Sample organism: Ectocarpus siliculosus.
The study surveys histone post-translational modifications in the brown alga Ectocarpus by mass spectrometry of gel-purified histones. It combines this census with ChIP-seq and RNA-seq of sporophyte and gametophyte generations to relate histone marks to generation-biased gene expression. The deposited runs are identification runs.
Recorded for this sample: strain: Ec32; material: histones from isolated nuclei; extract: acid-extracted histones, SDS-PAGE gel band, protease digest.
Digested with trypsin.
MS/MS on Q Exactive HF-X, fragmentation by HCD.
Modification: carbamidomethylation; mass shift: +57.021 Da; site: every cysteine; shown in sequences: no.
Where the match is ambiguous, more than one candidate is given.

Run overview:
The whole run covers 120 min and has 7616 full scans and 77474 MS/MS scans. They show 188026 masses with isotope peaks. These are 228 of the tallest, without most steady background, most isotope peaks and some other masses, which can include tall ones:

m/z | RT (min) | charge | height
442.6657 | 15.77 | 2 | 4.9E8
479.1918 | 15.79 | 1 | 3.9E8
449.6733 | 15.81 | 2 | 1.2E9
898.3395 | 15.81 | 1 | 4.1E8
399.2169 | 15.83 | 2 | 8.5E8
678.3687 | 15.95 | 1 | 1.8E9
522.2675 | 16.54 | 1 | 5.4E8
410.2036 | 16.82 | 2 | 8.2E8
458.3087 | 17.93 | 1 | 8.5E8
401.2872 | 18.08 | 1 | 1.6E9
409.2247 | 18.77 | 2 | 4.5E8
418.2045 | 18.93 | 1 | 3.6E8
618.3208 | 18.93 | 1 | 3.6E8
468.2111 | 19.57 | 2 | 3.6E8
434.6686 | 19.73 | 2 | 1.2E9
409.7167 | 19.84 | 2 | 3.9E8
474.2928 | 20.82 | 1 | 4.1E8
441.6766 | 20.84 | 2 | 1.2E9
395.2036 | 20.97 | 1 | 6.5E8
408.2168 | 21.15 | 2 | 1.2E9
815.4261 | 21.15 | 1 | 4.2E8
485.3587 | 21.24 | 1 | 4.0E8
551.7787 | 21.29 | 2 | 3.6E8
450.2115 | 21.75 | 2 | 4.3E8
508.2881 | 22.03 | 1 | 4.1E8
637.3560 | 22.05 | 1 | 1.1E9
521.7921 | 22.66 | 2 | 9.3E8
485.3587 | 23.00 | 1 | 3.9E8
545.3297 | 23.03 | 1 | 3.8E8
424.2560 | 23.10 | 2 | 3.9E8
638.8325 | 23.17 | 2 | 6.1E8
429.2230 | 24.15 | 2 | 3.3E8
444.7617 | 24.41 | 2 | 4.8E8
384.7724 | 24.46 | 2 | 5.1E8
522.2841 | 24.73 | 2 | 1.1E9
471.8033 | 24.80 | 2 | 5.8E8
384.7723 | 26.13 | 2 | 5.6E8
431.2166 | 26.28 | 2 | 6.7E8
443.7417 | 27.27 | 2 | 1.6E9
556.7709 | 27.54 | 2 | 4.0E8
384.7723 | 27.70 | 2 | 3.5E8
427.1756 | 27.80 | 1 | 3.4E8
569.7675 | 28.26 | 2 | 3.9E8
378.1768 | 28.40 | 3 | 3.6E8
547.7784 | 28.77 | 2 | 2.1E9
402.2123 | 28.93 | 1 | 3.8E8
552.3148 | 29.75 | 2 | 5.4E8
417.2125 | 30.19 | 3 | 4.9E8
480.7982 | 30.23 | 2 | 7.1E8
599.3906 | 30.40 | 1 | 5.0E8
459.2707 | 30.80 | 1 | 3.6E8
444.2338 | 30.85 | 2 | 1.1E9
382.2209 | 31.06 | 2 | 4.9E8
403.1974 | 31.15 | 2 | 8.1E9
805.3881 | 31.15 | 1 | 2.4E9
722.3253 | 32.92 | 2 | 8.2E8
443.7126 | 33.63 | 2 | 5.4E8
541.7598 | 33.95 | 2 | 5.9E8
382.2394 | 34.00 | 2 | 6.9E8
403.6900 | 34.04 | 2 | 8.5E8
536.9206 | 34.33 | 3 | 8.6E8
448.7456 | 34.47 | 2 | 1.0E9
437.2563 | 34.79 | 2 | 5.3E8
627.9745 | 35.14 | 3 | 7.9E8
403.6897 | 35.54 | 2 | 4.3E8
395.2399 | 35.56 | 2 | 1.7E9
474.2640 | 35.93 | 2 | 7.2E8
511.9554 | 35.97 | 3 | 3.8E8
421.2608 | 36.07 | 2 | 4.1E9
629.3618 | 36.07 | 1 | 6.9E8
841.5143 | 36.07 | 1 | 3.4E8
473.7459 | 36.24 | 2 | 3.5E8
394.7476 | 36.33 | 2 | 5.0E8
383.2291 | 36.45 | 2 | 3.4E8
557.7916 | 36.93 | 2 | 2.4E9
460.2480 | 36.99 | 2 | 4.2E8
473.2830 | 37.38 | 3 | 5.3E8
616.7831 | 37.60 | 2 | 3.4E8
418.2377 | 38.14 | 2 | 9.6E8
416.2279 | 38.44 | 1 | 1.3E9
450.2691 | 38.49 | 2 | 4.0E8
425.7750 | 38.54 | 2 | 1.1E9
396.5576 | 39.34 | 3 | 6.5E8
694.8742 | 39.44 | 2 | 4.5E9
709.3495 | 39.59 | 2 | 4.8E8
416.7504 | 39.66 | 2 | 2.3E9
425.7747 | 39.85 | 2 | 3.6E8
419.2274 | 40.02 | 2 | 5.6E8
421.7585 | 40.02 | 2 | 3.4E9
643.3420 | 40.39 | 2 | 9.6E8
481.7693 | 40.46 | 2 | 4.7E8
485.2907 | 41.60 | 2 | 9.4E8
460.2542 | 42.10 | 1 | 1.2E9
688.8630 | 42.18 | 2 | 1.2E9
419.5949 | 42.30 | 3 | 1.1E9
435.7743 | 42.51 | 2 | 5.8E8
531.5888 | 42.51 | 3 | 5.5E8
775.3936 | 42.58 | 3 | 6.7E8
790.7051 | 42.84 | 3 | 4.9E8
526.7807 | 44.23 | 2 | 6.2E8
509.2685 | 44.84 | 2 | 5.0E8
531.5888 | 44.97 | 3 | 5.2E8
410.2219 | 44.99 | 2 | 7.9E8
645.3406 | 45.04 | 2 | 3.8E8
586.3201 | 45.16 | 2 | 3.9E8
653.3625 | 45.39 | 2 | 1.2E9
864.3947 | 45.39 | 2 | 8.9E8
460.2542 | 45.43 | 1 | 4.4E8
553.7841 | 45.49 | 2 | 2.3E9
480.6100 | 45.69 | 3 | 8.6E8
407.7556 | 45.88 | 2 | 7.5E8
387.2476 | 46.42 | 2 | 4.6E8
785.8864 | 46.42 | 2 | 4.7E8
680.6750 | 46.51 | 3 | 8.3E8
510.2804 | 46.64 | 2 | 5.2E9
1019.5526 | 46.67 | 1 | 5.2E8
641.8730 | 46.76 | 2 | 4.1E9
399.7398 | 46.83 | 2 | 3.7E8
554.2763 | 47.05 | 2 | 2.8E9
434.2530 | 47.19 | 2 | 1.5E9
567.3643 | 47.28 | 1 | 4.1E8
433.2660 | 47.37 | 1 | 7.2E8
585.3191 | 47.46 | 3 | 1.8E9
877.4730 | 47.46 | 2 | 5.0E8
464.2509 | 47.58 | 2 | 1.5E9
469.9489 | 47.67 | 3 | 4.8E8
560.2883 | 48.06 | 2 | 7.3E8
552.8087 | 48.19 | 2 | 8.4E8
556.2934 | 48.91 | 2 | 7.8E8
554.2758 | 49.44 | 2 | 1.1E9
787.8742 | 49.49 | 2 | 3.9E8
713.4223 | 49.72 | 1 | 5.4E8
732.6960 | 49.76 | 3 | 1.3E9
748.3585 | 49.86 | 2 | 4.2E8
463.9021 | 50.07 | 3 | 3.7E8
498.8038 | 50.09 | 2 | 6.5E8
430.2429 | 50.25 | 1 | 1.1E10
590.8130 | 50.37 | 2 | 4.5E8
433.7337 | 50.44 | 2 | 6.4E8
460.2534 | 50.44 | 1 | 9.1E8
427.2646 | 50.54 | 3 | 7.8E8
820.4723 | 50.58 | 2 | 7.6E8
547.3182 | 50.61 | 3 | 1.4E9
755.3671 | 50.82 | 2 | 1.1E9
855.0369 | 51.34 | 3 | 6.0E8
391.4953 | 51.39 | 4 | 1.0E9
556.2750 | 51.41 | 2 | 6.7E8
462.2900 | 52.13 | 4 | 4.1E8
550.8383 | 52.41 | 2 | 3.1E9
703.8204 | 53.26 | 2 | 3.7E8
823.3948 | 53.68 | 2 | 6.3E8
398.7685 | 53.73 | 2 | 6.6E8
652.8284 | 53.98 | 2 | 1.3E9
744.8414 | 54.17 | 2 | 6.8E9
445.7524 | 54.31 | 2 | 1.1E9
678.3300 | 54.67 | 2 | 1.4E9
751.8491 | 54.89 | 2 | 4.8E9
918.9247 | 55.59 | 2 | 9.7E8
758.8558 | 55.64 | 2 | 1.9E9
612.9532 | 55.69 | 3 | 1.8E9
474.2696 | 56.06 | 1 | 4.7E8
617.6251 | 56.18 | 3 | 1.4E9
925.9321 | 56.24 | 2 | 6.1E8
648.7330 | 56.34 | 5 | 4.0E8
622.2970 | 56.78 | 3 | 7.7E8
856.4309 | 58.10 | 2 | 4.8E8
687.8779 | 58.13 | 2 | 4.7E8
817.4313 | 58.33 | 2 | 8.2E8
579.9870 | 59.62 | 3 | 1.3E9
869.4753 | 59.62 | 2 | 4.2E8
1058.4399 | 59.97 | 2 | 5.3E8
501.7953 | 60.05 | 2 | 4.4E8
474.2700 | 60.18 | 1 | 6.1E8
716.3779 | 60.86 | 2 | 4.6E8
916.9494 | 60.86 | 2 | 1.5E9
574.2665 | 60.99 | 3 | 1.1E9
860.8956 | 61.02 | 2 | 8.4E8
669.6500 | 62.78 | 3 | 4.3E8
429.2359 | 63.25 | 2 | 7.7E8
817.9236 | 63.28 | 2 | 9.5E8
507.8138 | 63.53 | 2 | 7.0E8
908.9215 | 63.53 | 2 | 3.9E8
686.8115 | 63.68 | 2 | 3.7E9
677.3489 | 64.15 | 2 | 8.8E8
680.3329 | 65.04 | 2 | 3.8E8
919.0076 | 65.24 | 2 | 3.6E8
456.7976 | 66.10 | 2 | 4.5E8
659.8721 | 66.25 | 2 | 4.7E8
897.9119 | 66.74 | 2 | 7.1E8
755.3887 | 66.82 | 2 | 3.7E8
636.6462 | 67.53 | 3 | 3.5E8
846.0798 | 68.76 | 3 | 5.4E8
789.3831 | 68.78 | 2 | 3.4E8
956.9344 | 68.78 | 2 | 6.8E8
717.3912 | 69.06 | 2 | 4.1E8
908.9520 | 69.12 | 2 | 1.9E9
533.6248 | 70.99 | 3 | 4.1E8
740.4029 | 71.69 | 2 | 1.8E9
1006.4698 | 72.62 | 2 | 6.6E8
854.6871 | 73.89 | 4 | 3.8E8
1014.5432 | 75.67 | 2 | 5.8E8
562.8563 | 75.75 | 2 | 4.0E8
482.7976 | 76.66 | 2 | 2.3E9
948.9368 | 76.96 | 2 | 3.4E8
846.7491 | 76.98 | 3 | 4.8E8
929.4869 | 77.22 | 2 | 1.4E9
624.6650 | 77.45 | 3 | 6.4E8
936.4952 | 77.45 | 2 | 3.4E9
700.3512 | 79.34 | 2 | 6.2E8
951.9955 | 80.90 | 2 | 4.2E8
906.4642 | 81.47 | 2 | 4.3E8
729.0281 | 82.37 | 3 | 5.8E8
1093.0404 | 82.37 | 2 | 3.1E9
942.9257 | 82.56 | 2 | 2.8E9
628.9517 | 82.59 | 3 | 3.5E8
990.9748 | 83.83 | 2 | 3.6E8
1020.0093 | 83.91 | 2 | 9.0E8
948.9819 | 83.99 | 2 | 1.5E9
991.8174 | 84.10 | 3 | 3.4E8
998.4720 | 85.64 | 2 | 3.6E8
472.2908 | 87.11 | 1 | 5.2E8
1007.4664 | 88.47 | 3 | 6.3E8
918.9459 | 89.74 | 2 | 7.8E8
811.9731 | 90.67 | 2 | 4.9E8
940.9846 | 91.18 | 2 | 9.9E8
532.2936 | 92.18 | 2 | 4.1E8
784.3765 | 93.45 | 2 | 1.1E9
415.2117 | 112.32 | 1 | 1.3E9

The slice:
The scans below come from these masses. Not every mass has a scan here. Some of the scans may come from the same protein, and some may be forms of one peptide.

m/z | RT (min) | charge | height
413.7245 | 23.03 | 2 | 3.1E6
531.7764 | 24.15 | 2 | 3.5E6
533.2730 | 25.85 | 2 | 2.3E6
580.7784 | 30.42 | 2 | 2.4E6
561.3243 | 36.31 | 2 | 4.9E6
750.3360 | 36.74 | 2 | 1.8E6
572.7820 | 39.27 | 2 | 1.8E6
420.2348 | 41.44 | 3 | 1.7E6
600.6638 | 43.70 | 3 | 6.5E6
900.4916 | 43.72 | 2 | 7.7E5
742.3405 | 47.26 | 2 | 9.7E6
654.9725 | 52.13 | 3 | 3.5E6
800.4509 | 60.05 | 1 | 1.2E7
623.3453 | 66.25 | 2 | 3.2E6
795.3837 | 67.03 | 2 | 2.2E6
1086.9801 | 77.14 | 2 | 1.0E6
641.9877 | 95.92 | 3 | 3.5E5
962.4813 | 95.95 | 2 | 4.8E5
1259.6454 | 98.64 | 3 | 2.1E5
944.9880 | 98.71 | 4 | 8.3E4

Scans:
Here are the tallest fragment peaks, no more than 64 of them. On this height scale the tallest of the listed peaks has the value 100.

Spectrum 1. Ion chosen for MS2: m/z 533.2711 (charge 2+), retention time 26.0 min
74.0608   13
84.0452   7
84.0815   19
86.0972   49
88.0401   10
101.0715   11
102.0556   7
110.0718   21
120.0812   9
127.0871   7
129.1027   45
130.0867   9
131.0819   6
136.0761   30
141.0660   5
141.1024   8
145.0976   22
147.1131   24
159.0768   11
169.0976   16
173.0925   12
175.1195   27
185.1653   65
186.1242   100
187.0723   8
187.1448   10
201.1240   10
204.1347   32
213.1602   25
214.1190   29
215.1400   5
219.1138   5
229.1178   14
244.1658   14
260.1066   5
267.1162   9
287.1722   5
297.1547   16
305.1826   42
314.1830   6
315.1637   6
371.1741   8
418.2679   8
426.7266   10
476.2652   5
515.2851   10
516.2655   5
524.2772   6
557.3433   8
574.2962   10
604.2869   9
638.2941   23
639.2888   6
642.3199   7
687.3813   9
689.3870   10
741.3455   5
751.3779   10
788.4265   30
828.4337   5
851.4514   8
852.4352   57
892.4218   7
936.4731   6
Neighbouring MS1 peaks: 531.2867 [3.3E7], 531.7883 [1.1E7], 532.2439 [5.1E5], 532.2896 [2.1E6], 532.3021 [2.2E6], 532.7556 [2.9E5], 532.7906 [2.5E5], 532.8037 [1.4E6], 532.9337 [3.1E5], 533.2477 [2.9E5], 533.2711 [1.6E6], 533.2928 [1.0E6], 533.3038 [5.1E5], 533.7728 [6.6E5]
Best candidate: NVTITM[Oxidation]QSR (very high)
What each peak is:
* 175.1195 = y1
* 638.2941 = y5
* 751.3779 = y6
* 214.1190 = b2
* 315.1637 = b3
* 574.2962 = y5-CH4SO
* 687.3813 = y6-CH4SO
* 788.4265 = y7-CH4SO
* 297.1547 = b3-H2O
* 186.1242 = a2
* 287.1722 = a3
* 74.0608 = immonium T
* 84.0452 = immonium Q-NH3
* 86.0972 = immonium L/I
* 101.0715 = immonium Q

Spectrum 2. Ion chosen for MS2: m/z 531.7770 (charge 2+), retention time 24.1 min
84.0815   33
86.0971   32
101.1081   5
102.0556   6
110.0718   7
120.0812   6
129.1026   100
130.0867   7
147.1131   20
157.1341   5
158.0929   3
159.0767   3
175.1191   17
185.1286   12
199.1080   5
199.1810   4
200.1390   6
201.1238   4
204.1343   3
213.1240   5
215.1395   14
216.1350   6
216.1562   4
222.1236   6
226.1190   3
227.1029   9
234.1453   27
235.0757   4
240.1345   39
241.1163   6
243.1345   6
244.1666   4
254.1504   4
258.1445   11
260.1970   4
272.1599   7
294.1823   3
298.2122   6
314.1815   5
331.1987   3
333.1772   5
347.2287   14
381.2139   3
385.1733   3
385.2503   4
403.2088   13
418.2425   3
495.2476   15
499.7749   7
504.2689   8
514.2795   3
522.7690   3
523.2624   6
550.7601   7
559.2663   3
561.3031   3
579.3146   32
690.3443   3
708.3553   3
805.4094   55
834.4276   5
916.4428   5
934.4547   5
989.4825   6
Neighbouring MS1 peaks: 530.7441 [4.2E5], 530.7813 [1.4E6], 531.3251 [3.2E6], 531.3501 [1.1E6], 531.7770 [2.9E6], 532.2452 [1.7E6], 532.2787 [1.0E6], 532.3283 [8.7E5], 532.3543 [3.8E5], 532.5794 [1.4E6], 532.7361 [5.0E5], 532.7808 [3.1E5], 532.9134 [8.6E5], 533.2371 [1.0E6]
Best candidate: KEPEPTSFK (very high)
What each peak is:
* 147.1131 = y1
* 294.1823 = y2
* 381.2139 = y3
* 579.3146 = y5
* 708.3553 = y6
* 805.4094 = y7
* 403.2088 = y7++
* 934.4547 = y8
* 258.1445 = b2
* 916.4428 = b8
* 129.1026 = y1-H2O
* 130.0867 = y1-NH3
* 561.3031 = y5-H2O
* 690.3443 = y6-H2O
* 240.1345 = b2-H2O
* 241.1163 = b2-NH3
* 101.1081 = a1
* 522.7690 = precursor-H2O++
* 523.2624 = precursor-NH3++
* 84.0815 = immonium K-NH3
* 102.0556 = immonium E
* 120.0812 = immonium F

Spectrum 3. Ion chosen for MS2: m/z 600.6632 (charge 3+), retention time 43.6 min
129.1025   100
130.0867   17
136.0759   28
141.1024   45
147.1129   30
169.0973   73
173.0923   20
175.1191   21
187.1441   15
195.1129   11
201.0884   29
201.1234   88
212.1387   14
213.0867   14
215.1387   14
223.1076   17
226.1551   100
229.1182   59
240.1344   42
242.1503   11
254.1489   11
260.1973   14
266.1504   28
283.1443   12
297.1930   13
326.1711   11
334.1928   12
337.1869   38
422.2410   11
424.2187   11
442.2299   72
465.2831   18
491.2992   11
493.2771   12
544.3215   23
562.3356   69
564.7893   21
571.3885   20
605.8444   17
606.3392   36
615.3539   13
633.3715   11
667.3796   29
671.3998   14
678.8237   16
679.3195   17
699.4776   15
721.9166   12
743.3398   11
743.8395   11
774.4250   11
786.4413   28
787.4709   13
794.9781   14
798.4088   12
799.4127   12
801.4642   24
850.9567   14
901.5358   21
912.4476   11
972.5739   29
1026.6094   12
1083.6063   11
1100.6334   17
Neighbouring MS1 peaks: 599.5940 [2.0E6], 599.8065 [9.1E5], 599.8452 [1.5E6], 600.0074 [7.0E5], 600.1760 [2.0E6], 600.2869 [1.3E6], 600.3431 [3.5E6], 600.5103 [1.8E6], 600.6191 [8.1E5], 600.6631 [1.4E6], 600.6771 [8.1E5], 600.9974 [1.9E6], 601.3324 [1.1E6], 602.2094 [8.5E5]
Best candidate: VEETIQQASDKPTLLK (very high)
What each peak is:
* 147.1129 = y1
* 260.1973 = y2
* 187.1441 = y3++
* 571.3885 = y5
* 699.4776 = y6
* 901.5358 = y8
* 972.5739 = y9
* 1100.6334 = y10
* 721.9166 = y13++
* 786.4413 = y14++
* 850.9567 = y15++
* 229.1182 = b2
* 129.1025 = y1-H2O
* 130.0867 = y1-NH3
* 1083.6063 = y10-NH3
* 605.8444 = y11-H2O++
* 606.3392 = y11-NH3++
* 201.1234 = a2
* 442.2299 = DKPT internal

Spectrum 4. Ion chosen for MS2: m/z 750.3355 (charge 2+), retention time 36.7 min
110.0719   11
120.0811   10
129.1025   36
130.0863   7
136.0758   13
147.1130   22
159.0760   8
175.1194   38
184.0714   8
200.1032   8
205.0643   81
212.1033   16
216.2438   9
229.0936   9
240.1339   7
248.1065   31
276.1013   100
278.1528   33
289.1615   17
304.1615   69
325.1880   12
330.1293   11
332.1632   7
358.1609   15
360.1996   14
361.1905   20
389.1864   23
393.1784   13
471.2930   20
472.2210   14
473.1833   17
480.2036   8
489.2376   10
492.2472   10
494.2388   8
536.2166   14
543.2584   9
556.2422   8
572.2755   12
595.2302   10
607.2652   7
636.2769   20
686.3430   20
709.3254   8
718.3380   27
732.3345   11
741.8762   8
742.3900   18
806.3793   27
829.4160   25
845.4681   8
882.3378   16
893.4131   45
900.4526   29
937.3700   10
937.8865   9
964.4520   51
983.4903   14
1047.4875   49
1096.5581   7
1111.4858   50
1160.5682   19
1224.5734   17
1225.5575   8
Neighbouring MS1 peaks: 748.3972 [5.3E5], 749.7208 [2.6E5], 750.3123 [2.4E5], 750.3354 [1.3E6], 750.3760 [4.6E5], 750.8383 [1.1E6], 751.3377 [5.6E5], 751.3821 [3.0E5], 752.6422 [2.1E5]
Best candidate: MGAIM[Dioxidation]ASGIM[Oxidation]EAGGR (high)
What each peak is:
* 175.1194 = y1
* 289.1615 = y3
* 360.1996 = y4
* 489.2376 = y5
* 636.2769 = y6
* 806.3793 = y8
* 893.4131 = y9
* 964.4520 = y10
* 536.2166 = b5
* 607.2652 = b6
* 472.2210 = y5-NH3
* 572.2755 = y6-CH4SO
* 732.3345 = y7-NH3
* 829.4160 = y9-CH4SO
* 900.4526 = y10-CH4SO
* 718.3380 = precursor-CH4SO++

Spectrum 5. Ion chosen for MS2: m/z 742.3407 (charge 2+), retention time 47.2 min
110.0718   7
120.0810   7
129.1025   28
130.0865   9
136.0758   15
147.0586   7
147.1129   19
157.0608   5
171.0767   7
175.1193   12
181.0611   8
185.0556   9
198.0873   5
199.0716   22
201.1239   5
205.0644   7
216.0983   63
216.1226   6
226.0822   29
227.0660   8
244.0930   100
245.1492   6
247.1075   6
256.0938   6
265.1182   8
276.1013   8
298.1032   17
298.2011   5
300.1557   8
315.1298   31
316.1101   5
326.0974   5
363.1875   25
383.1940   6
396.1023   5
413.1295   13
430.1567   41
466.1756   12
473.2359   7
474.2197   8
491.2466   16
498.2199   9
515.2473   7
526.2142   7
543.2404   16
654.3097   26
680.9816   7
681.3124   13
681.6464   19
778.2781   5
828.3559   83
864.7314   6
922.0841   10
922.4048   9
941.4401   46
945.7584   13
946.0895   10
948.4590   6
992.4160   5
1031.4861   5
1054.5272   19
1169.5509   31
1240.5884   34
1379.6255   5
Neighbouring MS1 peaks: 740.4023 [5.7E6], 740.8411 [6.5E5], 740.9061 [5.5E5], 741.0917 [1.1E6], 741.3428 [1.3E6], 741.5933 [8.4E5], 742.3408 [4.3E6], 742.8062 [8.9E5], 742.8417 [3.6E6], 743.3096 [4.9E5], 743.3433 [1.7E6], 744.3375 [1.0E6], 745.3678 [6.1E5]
Best candidate: M[Oxidation]GAIM[Oxidation]ASGIMEAGGR (very low)
What each peak is:
* 175.1193 = y1
* 948.4590 = y10
* 205.0644 = b2
* 276.1013 = b3

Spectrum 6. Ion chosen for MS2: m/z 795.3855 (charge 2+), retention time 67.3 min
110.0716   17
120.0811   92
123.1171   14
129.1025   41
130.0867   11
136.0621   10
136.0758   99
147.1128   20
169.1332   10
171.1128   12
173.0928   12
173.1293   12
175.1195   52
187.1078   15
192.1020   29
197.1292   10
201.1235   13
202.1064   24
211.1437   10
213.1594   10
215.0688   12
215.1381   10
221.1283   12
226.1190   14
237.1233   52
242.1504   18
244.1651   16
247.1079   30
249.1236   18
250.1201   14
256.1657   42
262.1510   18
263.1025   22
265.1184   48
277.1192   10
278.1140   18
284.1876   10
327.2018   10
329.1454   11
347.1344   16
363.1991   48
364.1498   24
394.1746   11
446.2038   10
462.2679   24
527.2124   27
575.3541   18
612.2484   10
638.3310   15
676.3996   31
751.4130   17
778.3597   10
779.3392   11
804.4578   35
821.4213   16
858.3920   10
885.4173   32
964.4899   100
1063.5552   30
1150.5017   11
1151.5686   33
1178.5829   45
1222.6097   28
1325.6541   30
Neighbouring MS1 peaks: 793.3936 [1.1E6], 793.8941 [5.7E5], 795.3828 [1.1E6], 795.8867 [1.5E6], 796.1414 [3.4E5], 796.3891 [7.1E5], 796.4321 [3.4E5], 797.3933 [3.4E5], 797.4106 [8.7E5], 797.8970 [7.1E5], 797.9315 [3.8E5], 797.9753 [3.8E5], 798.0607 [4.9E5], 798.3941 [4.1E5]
Best candidate: YTFDVCQTLVTSR (very high)
What each peak is:
* 175.1195 = y1
* 262.1510 = y2
* 363.1991 = y3
* 462.2679 = y4
* 575.3541 = y5
* 676.3996 = y6
* 804.4578 = y7
* 964.4899 = y8
* 1063.5552 = y9
* 1178.5829 = y10
* 1325.6541 = y11
* 265.1184 = b2
* 527.2124 = b4
* 247.1079 = b2-H2O
* 394.1746 = b3-H2O
* 237.1233 = a2
* 173.1293 = VT-CO internal
* 197.1292 = TL-H2O internal
* 201.1235 = VT internal
* 213.1594 = LV internal
* 215.1381 = TL internal
* 221.1283 = TF-CO internal
* 249.1236 = TF internal
* 263.1025 = FD internal
* 364.1498 = TFD internal
* 120.0811 = immonium F
* 136.0758 = immonium Y

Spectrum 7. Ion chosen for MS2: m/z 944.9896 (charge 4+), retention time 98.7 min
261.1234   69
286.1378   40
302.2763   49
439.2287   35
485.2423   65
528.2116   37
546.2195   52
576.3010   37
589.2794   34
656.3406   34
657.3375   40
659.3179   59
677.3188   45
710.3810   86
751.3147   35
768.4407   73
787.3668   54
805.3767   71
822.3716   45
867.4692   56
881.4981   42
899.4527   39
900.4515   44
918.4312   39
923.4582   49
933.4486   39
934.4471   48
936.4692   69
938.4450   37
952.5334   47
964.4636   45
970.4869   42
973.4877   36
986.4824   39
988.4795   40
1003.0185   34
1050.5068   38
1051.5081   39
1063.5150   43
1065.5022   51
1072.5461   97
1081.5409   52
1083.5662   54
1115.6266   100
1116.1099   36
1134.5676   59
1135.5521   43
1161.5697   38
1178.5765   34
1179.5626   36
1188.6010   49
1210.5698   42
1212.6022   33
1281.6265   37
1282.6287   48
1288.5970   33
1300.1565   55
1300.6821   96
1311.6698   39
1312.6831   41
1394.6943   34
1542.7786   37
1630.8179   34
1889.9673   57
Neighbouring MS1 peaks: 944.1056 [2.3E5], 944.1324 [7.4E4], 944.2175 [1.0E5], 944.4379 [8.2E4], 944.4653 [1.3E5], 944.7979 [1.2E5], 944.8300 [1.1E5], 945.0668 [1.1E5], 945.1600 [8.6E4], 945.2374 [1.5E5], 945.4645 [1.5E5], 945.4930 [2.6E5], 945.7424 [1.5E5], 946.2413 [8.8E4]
Best candidate: ESM[Oxidation]SLLQPYLPQGGVSALPYSEGGALYALGLIHSNK (low)
What each peak is:
* 485.2423 = y4
* 768.4407 = y7
* 1115.6266 = y10
* 1889.9673 = y18
* 1300.1565 = y26++
* 677.3188 = b6
* 805.3767 = b7
* 1065.5022 = b9
* 1178.5765 = b10
* 936.4692 = y18-H2O++
* 1072.5461 = y21-NH3++
* 546.2195 = b5-H2O
* 659.3179 = b6-H2O
* 787.3668 = b7-H2O
* 1161.5697 = b10-NH3
* 439.2287 = PQGGV internal
* 656.3406 = PYLPQG internal

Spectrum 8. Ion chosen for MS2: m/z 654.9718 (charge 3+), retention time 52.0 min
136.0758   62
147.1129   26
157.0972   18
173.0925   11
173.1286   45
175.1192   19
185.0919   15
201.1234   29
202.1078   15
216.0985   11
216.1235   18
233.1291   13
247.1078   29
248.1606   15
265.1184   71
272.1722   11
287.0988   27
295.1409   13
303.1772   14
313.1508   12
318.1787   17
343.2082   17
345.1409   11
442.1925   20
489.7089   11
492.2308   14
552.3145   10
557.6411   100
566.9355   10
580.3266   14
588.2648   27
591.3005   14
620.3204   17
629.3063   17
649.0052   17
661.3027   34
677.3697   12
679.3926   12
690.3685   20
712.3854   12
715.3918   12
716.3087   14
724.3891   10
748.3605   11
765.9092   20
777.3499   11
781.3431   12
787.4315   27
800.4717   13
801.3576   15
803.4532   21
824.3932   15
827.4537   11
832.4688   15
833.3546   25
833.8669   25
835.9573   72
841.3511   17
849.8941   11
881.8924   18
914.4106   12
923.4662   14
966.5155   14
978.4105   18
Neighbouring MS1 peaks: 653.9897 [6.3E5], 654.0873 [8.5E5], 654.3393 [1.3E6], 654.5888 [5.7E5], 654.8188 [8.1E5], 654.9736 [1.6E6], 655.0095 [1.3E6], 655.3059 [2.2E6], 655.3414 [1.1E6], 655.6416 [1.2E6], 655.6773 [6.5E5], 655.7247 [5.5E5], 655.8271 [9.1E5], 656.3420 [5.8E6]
Best candidate: VTPSQEPFVHFDM[Oxidation]EQR (high)
What each peak is:
* 175.1192 = y1
* 303.1772 = y2
* 841.3511 = y6
* 978.4105 = y7
* 489.7089 = y7++
* 661.3027 = y10++
* 881.8924 = y14++
* 588.2648 = y14+++
* 201.1234 = b2
* 777.3499 = y6-CH4SO
* 914.4106 = y7-CH4SO
* 629.3063 = y10-CH4SO++
* 781.3431 = y12-NH3++
* 849.8941 = y14-CH4SO++
* 173.1286 = a2
Probably co-isolated: GDATYLVVTEDK, charge 2, m/z 655.83; its peaks: y1 147.1129, b4 345.1409, y4 492.2308, y5 591.3005, y6 690.3685, y7 803.4532, y8 966.5155

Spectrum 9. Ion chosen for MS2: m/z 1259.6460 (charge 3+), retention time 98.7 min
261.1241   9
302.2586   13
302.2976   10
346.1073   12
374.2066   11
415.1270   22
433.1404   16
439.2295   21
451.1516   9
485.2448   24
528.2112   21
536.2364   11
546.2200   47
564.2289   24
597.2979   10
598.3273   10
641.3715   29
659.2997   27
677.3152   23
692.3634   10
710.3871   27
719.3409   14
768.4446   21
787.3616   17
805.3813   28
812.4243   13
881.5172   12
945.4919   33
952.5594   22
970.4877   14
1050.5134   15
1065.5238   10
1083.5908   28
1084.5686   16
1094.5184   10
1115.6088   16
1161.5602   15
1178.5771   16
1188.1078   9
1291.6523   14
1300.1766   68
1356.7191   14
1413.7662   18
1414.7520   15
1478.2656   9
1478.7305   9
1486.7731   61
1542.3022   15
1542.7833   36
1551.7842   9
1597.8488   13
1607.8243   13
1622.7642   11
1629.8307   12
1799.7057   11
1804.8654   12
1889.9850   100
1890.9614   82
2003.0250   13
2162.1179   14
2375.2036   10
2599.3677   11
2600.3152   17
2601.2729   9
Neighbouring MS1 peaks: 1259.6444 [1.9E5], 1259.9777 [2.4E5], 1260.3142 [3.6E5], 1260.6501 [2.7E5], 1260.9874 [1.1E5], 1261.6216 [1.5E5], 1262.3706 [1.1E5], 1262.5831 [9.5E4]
Best candidate: ESM[Oxidation]SLLQPYLPQGGVSALPYSEGGALYALGLIHSNK (high)
What each peak is:
* 485.2448 = y4
* 598.3273 = y5
* 768.4446 = y7
* 881.5172 = y8
* 952.5594 = y9
* 1115.6088 = y10
* 1413.7662 = y14
* 1629.8307 = y16
* 1889.9850 = y18
* 945.4919 = y18++
* 2003.0250 = y19
* 2599.3677 = y26
* 1300.1766 = y26++
* 1356.7191 = y27++
* 1486.7731 = y29++
* 451.1516 = b4
* 564.2289 = b5
* 677.3152 = b6
* 805.3813 = b7
* 1178.5771 = b10
* 641.3715 = y12-H2O++
* 1291.6523 = y26-NH3++
* 1478.2656 = y29-NH3++
* 1542.3022 = y30-NH3++
* 346.1073 = b3-H2O
* 433.1404 = b4-H2O
* 546.2200 = b5-H2O
* 659.2997 = b6-H2O
* 787.3616 = b7-H2O
* 1161.5602 = b10-NH3
* 536.2364 = a5
* 261.1241 = PY internal
* 374.2066 = PYL internal
* 439.2295 = PQGGV internal

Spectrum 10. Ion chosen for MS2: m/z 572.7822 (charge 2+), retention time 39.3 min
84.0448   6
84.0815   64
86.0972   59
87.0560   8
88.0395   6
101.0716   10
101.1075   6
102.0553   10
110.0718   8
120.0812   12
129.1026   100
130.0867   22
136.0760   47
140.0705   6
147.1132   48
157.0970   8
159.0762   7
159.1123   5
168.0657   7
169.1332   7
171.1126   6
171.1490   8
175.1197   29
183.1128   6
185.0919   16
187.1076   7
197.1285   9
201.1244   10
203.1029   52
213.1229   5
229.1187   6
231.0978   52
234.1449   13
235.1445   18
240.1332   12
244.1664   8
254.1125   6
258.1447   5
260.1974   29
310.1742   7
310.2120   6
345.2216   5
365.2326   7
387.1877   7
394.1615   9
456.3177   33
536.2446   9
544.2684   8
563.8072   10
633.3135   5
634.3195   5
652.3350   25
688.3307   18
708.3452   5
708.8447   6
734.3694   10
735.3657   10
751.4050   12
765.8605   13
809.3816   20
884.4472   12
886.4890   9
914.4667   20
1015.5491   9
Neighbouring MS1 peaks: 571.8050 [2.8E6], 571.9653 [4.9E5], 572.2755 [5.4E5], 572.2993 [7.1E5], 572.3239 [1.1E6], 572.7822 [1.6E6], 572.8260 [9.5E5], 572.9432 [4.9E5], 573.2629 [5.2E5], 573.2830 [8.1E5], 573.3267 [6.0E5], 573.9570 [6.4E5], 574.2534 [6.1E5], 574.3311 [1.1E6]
Best candidate: TEYVSTMVSK (very high)
What each peak is:
* 147.1132 = y1
* 234.1449 = y2
* 652.3350 = y6
* 751.4050 = y7
* 914.4667 = y8
* 231.0978 = b2
* 394.1615 = b3
* 129.1026 = y1-H2O
* 130.0867 = y1-NH3
* 634.3195 = y6-H2O
* 734.3694 = y7-NH3
* 203.1029 = a2
* 84.0448 = immonium E-H2O
* 84.0815 = immonium K-NH3
* 101.1075 = immonium K
* 102.0553 = immonium E
* 136.0760 = immonium Y

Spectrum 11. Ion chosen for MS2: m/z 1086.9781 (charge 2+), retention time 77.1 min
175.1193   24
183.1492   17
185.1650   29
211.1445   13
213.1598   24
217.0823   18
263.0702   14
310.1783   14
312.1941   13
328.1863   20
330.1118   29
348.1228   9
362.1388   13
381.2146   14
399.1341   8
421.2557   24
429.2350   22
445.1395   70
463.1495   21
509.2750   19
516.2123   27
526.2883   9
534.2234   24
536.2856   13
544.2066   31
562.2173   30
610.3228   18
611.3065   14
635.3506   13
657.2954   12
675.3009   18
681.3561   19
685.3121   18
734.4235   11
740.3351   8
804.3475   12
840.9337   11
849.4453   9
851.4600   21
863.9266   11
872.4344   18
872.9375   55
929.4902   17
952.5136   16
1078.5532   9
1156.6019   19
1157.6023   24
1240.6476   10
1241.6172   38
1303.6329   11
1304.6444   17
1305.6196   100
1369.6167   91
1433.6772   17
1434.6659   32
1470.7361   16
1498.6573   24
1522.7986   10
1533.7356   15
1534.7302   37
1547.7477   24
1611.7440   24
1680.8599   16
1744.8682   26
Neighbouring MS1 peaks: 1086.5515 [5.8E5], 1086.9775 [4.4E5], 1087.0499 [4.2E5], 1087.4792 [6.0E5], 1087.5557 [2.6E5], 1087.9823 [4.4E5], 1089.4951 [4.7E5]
Best candidate: EAM[Oxidation]DVLEPMM[Dioxidation]EDVVDFVR (low); or EAM[Oxidation]DVLEPM[Dioxidation]MEDVVDFVR (low)
What each peak is (best match):
* 175.1193 = y1
* 421.2557 = y3
* 536.2856 = y4
* 635.3506 = y5
* 734.4235 = y6
* 849.4453 = y7
* 1369.6167 = y11
* 685.3121 = y11++
* 1498.6573 = y12
* 1611.7440 = y13
* 348.1228 = b3
* 463.1495 = b4
* 562.2173 = b5
* 675.3009 = b6
* 804.3475 = b7
* 330.1118 = b3-H2O
* 445.1395 = b4-H2O
* 544.2066 = b5-H2O
* 611.3065 = b6-CH4SO
* 657.2954 = b6-H2O
* 534.2234 = a5
* 328.1863 = DVL internal
* 362.1388 = M[Oxidation]DV internal

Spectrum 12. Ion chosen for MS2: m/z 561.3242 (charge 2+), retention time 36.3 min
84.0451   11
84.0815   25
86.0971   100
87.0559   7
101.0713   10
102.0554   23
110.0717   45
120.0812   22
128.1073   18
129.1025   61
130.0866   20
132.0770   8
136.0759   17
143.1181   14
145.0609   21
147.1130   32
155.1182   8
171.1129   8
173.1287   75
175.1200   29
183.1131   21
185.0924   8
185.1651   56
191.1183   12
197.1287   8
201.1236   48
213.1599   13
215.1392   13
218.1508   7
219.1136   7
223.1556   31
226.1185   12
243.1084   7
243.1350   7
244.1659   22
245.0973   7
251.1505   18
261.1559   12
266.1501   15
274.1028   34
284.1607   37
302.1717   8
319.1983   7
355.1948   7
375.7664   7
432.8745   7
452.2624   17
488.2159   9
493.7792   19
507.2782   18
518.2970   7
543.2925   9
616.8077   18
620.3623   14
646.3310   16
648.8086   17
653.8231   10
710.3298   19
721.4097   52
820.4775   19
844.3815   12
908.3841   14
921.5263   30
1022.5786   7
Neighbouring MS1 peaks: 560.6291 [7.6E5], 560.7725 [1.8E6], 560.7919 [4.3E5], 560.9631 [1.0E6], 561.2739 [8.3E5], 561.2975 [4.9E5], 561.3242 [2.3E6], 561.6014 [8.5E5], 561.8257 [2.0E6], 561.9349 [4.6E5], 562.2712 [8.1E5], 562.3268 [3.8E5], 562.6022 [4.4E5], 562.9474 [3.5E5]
Best candidate: VTTVTLSTTAK (very high)
What each peak is:
* 147.1130 = y1
* 218.1508 = y2
* 319.1983 = y3
* 507.2782 = y5
* 620.3623 = y6
* 721.4097 = y7
* 820.4775 = y8
* 921.5263 = y9
* 1022.5786 = y10
* 201.1236 = b2
* 302.1717 = b3
* 129.1025 = y1-H2O
* 130.0866 = y1-NH3
* 452.2624 = y9-H2O++
* 183.1131 = b2-H2O
* 284.1607 = b3-H2O
* 173.1287 = a2
* 84.0815 = immonium K-NH3
* 86.0971 = immonium L/I

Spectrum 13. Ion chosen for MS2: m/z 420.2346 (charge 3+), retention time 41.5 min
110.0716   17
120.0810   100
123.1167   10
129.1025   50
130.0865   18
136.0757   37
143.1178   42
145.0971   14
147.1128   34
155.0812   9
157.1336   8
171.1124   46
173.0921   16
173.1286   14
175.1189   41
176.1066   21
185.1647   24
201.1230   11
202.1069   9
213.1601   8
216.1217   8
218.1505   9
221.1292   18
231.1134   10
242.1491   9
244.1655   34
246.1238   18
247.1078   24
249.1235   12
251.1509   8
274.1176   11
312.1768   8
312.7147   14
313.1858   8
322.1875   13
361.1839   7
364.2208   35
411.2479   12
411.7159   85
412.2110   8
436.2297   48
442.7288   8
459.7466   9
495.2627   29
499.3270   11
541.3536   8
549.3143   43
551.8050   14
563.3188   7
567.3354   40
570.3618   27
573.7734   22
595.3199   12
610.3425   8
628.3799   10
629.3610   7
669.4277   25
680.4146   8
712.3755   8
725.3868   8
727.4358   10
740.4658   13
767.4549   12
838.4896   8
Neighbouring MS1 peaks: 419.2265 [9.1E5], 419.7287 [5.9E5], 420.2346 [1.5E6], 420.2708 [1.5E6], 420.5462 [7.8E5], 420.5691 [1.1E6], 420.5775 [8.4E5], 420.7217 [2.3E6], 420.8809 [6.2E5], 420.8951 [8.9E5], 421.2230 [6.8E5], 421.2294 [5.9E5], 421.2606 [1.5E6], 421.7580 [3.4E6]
Best candidate: FTATASIGVVHR (very high)
What each peak is:
* 175.1189 = y1
* 312.1768 = y2
* 411.2479 = y3
* 567.3354 = y5
* 680.4146 = y6
* 767.4549 = y7
* 838.4896 = y8
* 249.1235 = b2
* 231.1134 = b2-H2O
* 221.1292 = a2
* 110.0716 = immonium H
* 120.0810 = immonium F

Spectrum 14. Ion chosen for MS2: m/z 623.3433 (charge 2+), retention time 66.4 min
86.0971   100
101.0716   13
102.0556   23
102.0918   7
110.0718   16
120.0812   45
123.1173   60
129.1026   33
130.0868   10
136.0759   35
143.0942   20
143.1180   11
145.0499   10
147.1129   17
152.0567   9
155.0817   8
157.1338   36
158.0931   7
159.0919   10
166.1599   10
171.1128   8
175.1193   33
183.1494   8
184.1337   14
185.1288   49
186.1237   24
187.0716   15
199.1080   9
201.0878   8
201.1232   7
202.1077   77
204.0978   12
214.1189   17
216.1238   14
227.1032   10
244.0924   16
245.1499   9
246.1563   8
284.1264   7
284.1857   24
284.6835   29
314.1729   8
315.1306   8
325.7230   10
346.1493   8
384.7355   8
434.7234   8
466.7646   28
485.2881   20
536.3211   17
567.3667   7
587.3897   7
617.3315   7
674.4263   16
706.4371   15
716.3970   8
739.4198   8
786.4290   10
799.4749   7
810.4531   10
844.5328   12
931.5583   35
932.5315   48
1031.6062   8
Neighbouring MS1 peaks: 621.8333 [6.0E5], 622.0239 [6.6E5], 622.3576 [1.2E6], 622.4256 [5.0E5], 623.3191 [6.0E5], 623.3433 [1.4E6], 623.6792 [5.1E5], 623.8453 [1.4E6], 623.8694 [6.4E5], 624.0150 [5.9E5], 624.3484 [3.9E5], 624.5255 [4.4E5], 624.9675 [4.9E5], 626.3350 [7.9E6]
Best candidate: LAEPEGIFLTR (very high)
What each peak is:
* 175.1193 = y1
* 536.3211 = y4
* 932.5315 = y8
* 466.7646 = y8++
* 185.1288 = b2
* 314.1729 = b3
* 158.0931 = y1-NH3
* 157.1338 = a2
* 284.1264 = PEG internal
* 86.0971 = immonium L/I
* 102.0556 = immonium E
* 120.0812 = immonium F

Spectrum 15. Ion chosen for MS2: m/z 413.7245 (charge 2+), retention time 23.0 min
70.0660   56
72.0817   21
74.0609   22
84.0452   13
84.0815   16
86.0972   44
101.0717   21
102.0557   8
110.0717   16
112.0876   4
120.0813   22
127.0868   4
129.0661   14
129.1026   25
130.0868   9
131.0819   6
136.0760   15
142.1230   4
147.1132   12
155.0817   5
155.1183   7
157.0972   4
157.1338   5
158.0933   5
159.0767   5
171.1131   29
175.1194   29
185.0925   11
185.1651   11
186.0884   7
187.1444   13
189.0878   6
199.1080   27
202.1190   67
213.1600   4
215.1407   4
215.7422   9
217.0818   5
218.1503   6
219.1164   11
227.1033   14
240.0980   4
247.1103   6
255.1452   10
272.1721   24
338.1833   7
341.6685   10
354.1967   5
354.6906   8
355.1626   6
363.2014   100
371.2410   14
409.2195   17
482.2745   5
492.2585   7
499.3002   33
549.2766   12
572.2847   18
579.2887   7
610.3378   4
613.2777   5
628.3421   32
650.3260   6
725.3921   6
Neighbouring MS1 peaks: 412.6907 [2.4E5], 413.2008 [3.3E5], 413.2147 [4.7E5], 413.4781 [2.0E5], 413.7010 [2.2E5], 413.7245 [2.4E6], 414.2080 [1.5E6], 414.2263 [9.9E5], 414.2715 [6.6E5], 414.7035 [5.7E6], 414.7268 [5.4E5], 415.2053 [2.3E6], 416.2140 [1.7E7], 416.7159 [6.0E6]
Best candidate: TPEQVPR (very high)
What each peak is:
* 175.1194 = y1
* 272.1721 = y2
* 371.2410 = y3
* 499.3002 = y4
* 628.3421 = y5
* 725.3921 = y6
* 363.2014 = y6++
* 199.1080 = b2
* 158.0933 = y1-NH3
* 255.1452 = y2-NH3
* 482.2745 = y4-NH3
* 610.3378 = y5-H2O
* 354.1967 = y6-H2O++
* 354.6906 = y6-NH3++
* 74.0609 = a1
* 171.1131 = a2
* 227.1033 = PE internal
* 355.1626 = PEQ internal
* 70.0660 = immonium P
* 72.0817 = immonium V
* 84.0452 = immonium E-H2O
* 101.0717 = immonium Q
* 102.0557 = immonium E
* 112.0876 = immonium R-NH3

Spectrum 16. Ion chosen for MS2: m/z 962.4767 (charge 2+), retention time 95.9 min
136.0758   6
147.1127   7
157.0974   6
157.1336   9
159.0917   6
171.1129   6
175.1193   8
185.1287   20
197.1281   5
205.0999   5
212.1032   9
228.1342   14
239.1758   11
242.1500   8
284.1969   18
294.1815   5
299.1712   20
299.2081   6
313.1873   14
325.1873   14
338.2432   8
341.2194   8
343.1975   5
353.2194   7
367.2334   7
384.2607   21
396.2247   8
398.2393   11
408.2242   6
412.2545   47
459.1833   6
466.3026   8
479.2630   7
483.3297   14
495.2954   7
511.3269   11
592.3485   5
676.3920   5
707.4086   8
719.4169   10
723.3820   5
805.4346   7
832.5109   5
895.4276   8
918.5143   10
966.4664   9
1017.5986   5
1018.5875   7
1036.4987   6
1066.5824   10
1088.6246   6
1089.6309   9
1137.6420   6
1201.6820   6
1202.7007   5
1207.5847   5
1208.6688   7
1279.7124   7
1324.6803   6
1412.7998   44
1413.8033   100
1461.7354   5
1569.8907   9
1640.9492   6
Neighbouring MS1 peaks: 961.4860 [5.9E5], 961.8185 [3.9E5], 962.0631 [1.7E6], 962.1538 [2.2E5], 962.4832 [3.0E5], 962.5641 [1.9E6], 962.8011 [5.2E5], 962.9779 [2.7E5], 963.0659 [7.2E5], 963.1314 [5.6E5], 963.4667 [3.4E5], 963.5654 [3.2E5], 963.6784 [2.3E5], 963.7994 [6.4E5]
Best candidate: DSANAGEAAAYAIGLTMLGK (high)
What each peak is:
* 147.1127 = y1
* 719.4169 = y7
* 832.5109 = y8
* 1066.5824 = y10
* 1137.6420 = y11
* 1208.6688 = y12
* 1279.7124 = y13
* 459.1833 = b5
* 299.2081 = y3-H2O
* 136.0758 = immonium Y
Probably co-isolated: ALVAGVPNLAVLETLDTVK, charge 2, m/z 962.06; its peaks: b2 185.1287, b3 284.1969, b5 412.2545, b6 511.3269, y6 676.3920, y7 805.4346, y8 918.5143, y10 1088.6246, y13 1412.7998

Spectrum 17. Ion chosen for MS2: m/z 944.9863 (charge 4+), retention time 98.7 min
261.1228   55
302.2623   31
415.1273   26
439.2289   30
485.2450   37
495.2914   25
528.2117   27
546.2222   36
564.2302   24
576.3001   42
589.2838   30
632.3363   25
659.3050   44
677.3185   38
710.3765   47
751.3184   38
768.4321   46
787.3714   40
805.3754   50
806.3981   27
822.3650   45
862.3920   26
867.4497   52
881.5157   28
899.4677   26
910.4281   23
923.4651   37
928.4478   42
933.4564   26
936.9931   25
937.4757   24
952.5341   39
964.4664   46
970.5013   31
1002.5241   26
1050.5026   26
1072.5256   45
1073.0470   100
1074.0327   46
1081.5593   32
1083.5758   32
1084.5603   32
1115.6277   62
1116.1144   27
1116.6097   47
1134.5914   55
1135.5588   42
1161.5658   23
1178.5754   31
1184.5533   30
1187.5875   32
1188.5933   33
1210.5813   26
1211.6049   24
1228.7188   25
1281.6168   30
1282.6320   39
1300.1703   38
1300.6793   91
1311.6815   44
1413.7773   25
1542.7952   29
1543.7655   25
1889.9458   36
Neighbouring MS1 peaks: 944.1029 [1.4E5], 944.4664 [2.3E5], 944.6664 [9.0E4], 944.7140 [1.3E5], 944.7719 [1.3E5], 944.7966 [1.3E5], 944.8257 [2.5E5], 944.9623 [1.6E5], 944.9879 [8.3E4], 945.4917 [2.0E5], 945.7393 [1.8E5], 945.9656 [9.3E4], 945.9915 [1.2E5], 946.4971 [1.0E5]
The same neutral mass as scan 9, in a different charge state and at about the same time. Shared peaks include that scan's b10, y4, y7, y8, y10, y14, y18 and y26++.
Best candidate: ESM[Oxidation]SLLQPYLPQGGVSALPYSEGGALYALGLIHSNK (high)
What each peak is:
* 485.2450 = y4
* 768.4321 = y7
* 881.5157 = y8
* 1115.6277 = y10
* 1228.7188 = y11
* 1413.7773 = y14
* 1889.9458 = y18
* 1300.1703 = y26++
* 564.2302 = b5
* 677.3185 = b6
* 805.3754 = b7
* 1178.5754 = b10
* 546.2222 = b5-H2O
* 659.3050 = b6-H2O
* 787.3714 = b7-H2O
* 1161.5658 = b10-NH3
* 439.2289 = PQGGV internal
* 1300.6793 = y26++ isotope

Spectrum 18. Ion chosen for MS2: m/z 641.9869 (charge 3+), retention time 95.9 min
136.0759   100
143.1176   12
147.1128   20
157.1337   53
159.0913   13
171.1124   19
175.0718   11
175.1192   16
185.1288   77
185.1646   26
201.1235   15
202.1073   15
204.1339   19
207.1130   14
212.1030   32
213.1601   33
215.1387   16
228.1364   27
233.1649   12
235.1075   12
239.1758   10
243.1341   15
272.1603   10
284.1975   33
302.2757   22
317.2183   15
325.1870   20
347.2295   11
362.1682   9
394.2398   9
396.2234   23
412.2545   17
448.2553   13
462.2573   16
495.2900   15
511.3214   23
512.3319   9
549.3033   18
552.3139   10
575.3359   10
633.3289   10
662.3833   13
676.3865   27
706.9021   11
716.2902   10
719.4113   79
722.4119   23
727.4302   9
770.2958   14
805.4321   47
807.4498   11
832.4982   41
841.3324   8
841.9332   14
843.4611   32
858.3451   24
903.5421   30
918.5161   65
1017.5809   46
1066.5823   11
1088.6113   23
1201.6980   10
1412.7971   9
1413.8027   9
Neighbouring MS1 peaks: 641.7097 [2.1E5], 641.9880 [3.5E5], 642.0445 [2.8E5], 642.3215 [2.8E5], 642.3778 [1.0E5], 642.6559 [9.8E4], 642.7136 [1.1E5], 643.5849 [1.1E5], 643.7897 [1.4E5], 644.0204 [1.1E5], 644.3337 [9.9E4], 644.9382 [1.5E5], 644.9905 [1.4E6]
Same neutral mass as scan 16, at another charge and at about the same time. Recurring here: that scan's y1, y7, y8 and y10.
Best candidate: DSANAGEAAAYAIGLTMLGK (very high)
What each peak is:
* 147.1128 = y1
* 204.1339 = y2
* 317.2183 = y3
* 448.2553 = y4
* 549.3033 = y5
* 662.3833 = y6
* 719.4113 = y7
* 832.4982 = y8
* 903.5421 = y9
* 1066.5823 = y10
* 716.2902 = b8
* 858.3451 = b10
* 770.2958 = b9-NH3
* 841.3324 = b10-NH3
* 175.0718 = a2
* 272.1603 = GLT internal
* 136.0759 = immonium Y
Probably co-isolated: ALVAGVPNLAVLETLDTVK, charge 3, m/z 641.71; its peaks: b2 185.1288, b3 284.1975, y3 347.2295, b5 412.2545, y4 462.2573, b6 511.3214, y5 575.3359, y6 676.3865, y7 805.4321, y8 918.5161, y9 1017.5809, y10 1088.6113, y11 1201.6980, y13 1412.7971

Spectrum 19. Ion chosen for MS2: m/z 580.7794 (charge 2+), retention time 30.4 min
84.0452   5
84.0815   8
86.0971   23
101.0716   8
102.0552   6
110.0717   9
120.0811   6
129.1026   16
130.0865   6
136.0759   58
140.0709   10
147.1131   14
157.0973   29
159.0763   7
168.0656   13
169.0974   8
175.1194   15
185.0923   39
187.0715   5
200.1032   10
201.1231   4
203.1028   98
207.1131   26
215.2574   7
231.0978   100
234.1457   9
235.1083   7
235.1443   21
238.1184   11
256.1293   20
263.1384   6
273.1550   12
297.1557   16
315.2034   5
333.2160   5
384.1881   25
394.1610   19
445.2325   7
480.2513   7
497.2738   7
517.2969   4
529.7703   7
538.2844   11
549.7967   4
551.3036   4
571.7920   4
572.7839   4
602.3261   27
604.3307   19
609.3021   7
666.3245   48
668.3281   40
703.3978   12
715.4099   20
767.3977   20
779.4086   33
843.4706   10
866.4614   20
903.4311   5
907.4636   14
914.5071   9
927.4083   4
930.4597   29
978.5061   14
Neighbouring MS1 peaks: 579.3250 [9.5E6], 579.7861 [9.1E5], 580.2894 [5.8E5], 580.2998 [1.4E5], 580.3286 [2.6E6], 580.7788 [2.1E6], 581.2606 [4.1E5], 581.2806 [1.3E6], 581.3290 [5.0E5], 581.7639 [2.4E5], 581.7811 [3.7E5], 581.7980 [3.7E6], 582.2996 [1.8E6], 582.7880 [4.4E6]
Compared with scan 10, this peptide measures about 15.99 Da heavier. Shared peaks include scan 10's b2, b3, y1 and y2. Shifted by that mass: that scan's y6 to 668.3281, y7 to 767.3977, y8 to 930.4597.
Best candidate: TEYVSTM[Oxidation]VSK (very high)
What each peak is:
* 147.1131 = y1
* 234.1457 = y2
* 333.2160 = y3
* 480.2513 = y4
* 668.3281 = y6
* 767.3977 = y7
* 930.4597 = y8
* 231.0978 = b2
* 394.1610 = b3
* 927.4083 = b8
* 129.1026 = y1-H2O
* 130.0865 = y1-NH3
* 315.2034 = y3-H2O
* 517.2969 = y5-CH4SO
* 604.3307 = y6-CH4SO
* 703.3978 = y7-CH4SO
* 866.4614 = y8-CH4SO
* 203.1028 = a2
* 84.0452 = immonium E-H2O
* 84.0815 = immonium K-NH3
* 102.0552 = immonium E
* 136.0759 = immonium Y

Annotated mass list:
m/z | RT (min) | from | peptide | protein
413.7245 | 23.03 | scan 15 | TPEQVPR | Uncharacterized protein (D7FV53)
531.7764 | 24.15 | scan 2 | KEPEPTSFK | Uncharacterized protein (D7FV53)
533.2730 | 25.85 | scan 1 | NVTITM[Oxidation]QSR | Uncharacterized protein (D7FV53)
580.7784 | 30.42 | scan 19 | TEYVSTM[Oxidation]VSK | Uncharacterized protein (D7FV53)
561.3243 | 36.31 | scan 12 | VTTVTLSTTAK | Uncharacterized protein (D7FV53)
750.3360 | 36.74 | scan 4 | MGAIM[Dioxidation]ASGIM[Oxidation]EAGGR | Uncharacterized protein (D7FV53)
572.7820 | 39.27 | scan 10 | TEYVSTMVSK | Uncharacterized protein (D7FV53)
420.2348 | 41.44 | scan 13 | FTATASIGVVHR | Uncharacterized protein (D7FV53)
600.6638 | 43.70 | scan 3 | VEETIQQASDKPTLLK | Uncharacterized protein (D7FV53)
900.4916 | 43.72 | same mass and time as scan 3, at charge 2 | VEETIQQASDKPTLLK | Uncharacterized protein (D7FV53)
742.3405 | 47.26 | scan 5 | M[Oxidation]GAIM[Oxidation]ASGIMEAGGR (only a guess) | Uncharacterized protein (D7FV53), if the peptide is right
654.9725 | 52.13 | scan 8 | VTPSQEPFVHFDM[Oxidation]EQR | Uncharacterized protein (D7FV53)
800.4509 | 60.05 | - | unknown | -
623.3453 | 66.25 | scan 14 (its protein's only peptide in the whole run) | LAEPEGIFLTR | Serine/threonine-protein phosphatase T (D7G8T7) (rests on one peptide)
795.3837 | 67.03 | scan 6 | YTFDVCQTLVTSR | Uncharacterized protein (D7FV53)
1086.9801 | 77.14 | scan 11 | EAM[Oxidation]DVLEPMM[Dioxidation]EDVVDFVR (site uncertain) | Uncharacterized protein (D7FV53)
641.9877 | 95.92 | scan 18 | DSANAGEAAAYAIGLTMLGK | Uncharacterized protein (D7FV53)
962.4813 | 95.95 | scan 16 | DSANAGEAAAYAIGLTMLGK | Uncharacterized protein (D7FV53)
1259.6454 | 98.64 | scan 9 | ESM[Oxidation]SLLQPYLPQGGVSALPYSEGGALYALGLIHSNK | Uncharacterized protein (D7FV53)
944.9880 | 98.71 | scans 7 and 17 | ESM[Oxidation]SLLQPYLPQGGVSALPYSEGGALYALGLIHSNK | Uncharacterized protein (D7FV53)

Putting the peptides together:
- Scans 1, 2, 3, 4, 6, 8, 9, 10, 11, 12, 13, 15, 16, 17, 18 and 19: 13 peptides of Uncharacterized protein (Esi_0289_0008, D7FV53). These scans cover residues 116-125, 187-215, 441-452, 457-492, 548-567, 678-684, 716-733, 777-800, 878-888, 945-953 and 960-975 of its 1039 residues. Scans 5 and 7 may belong here too.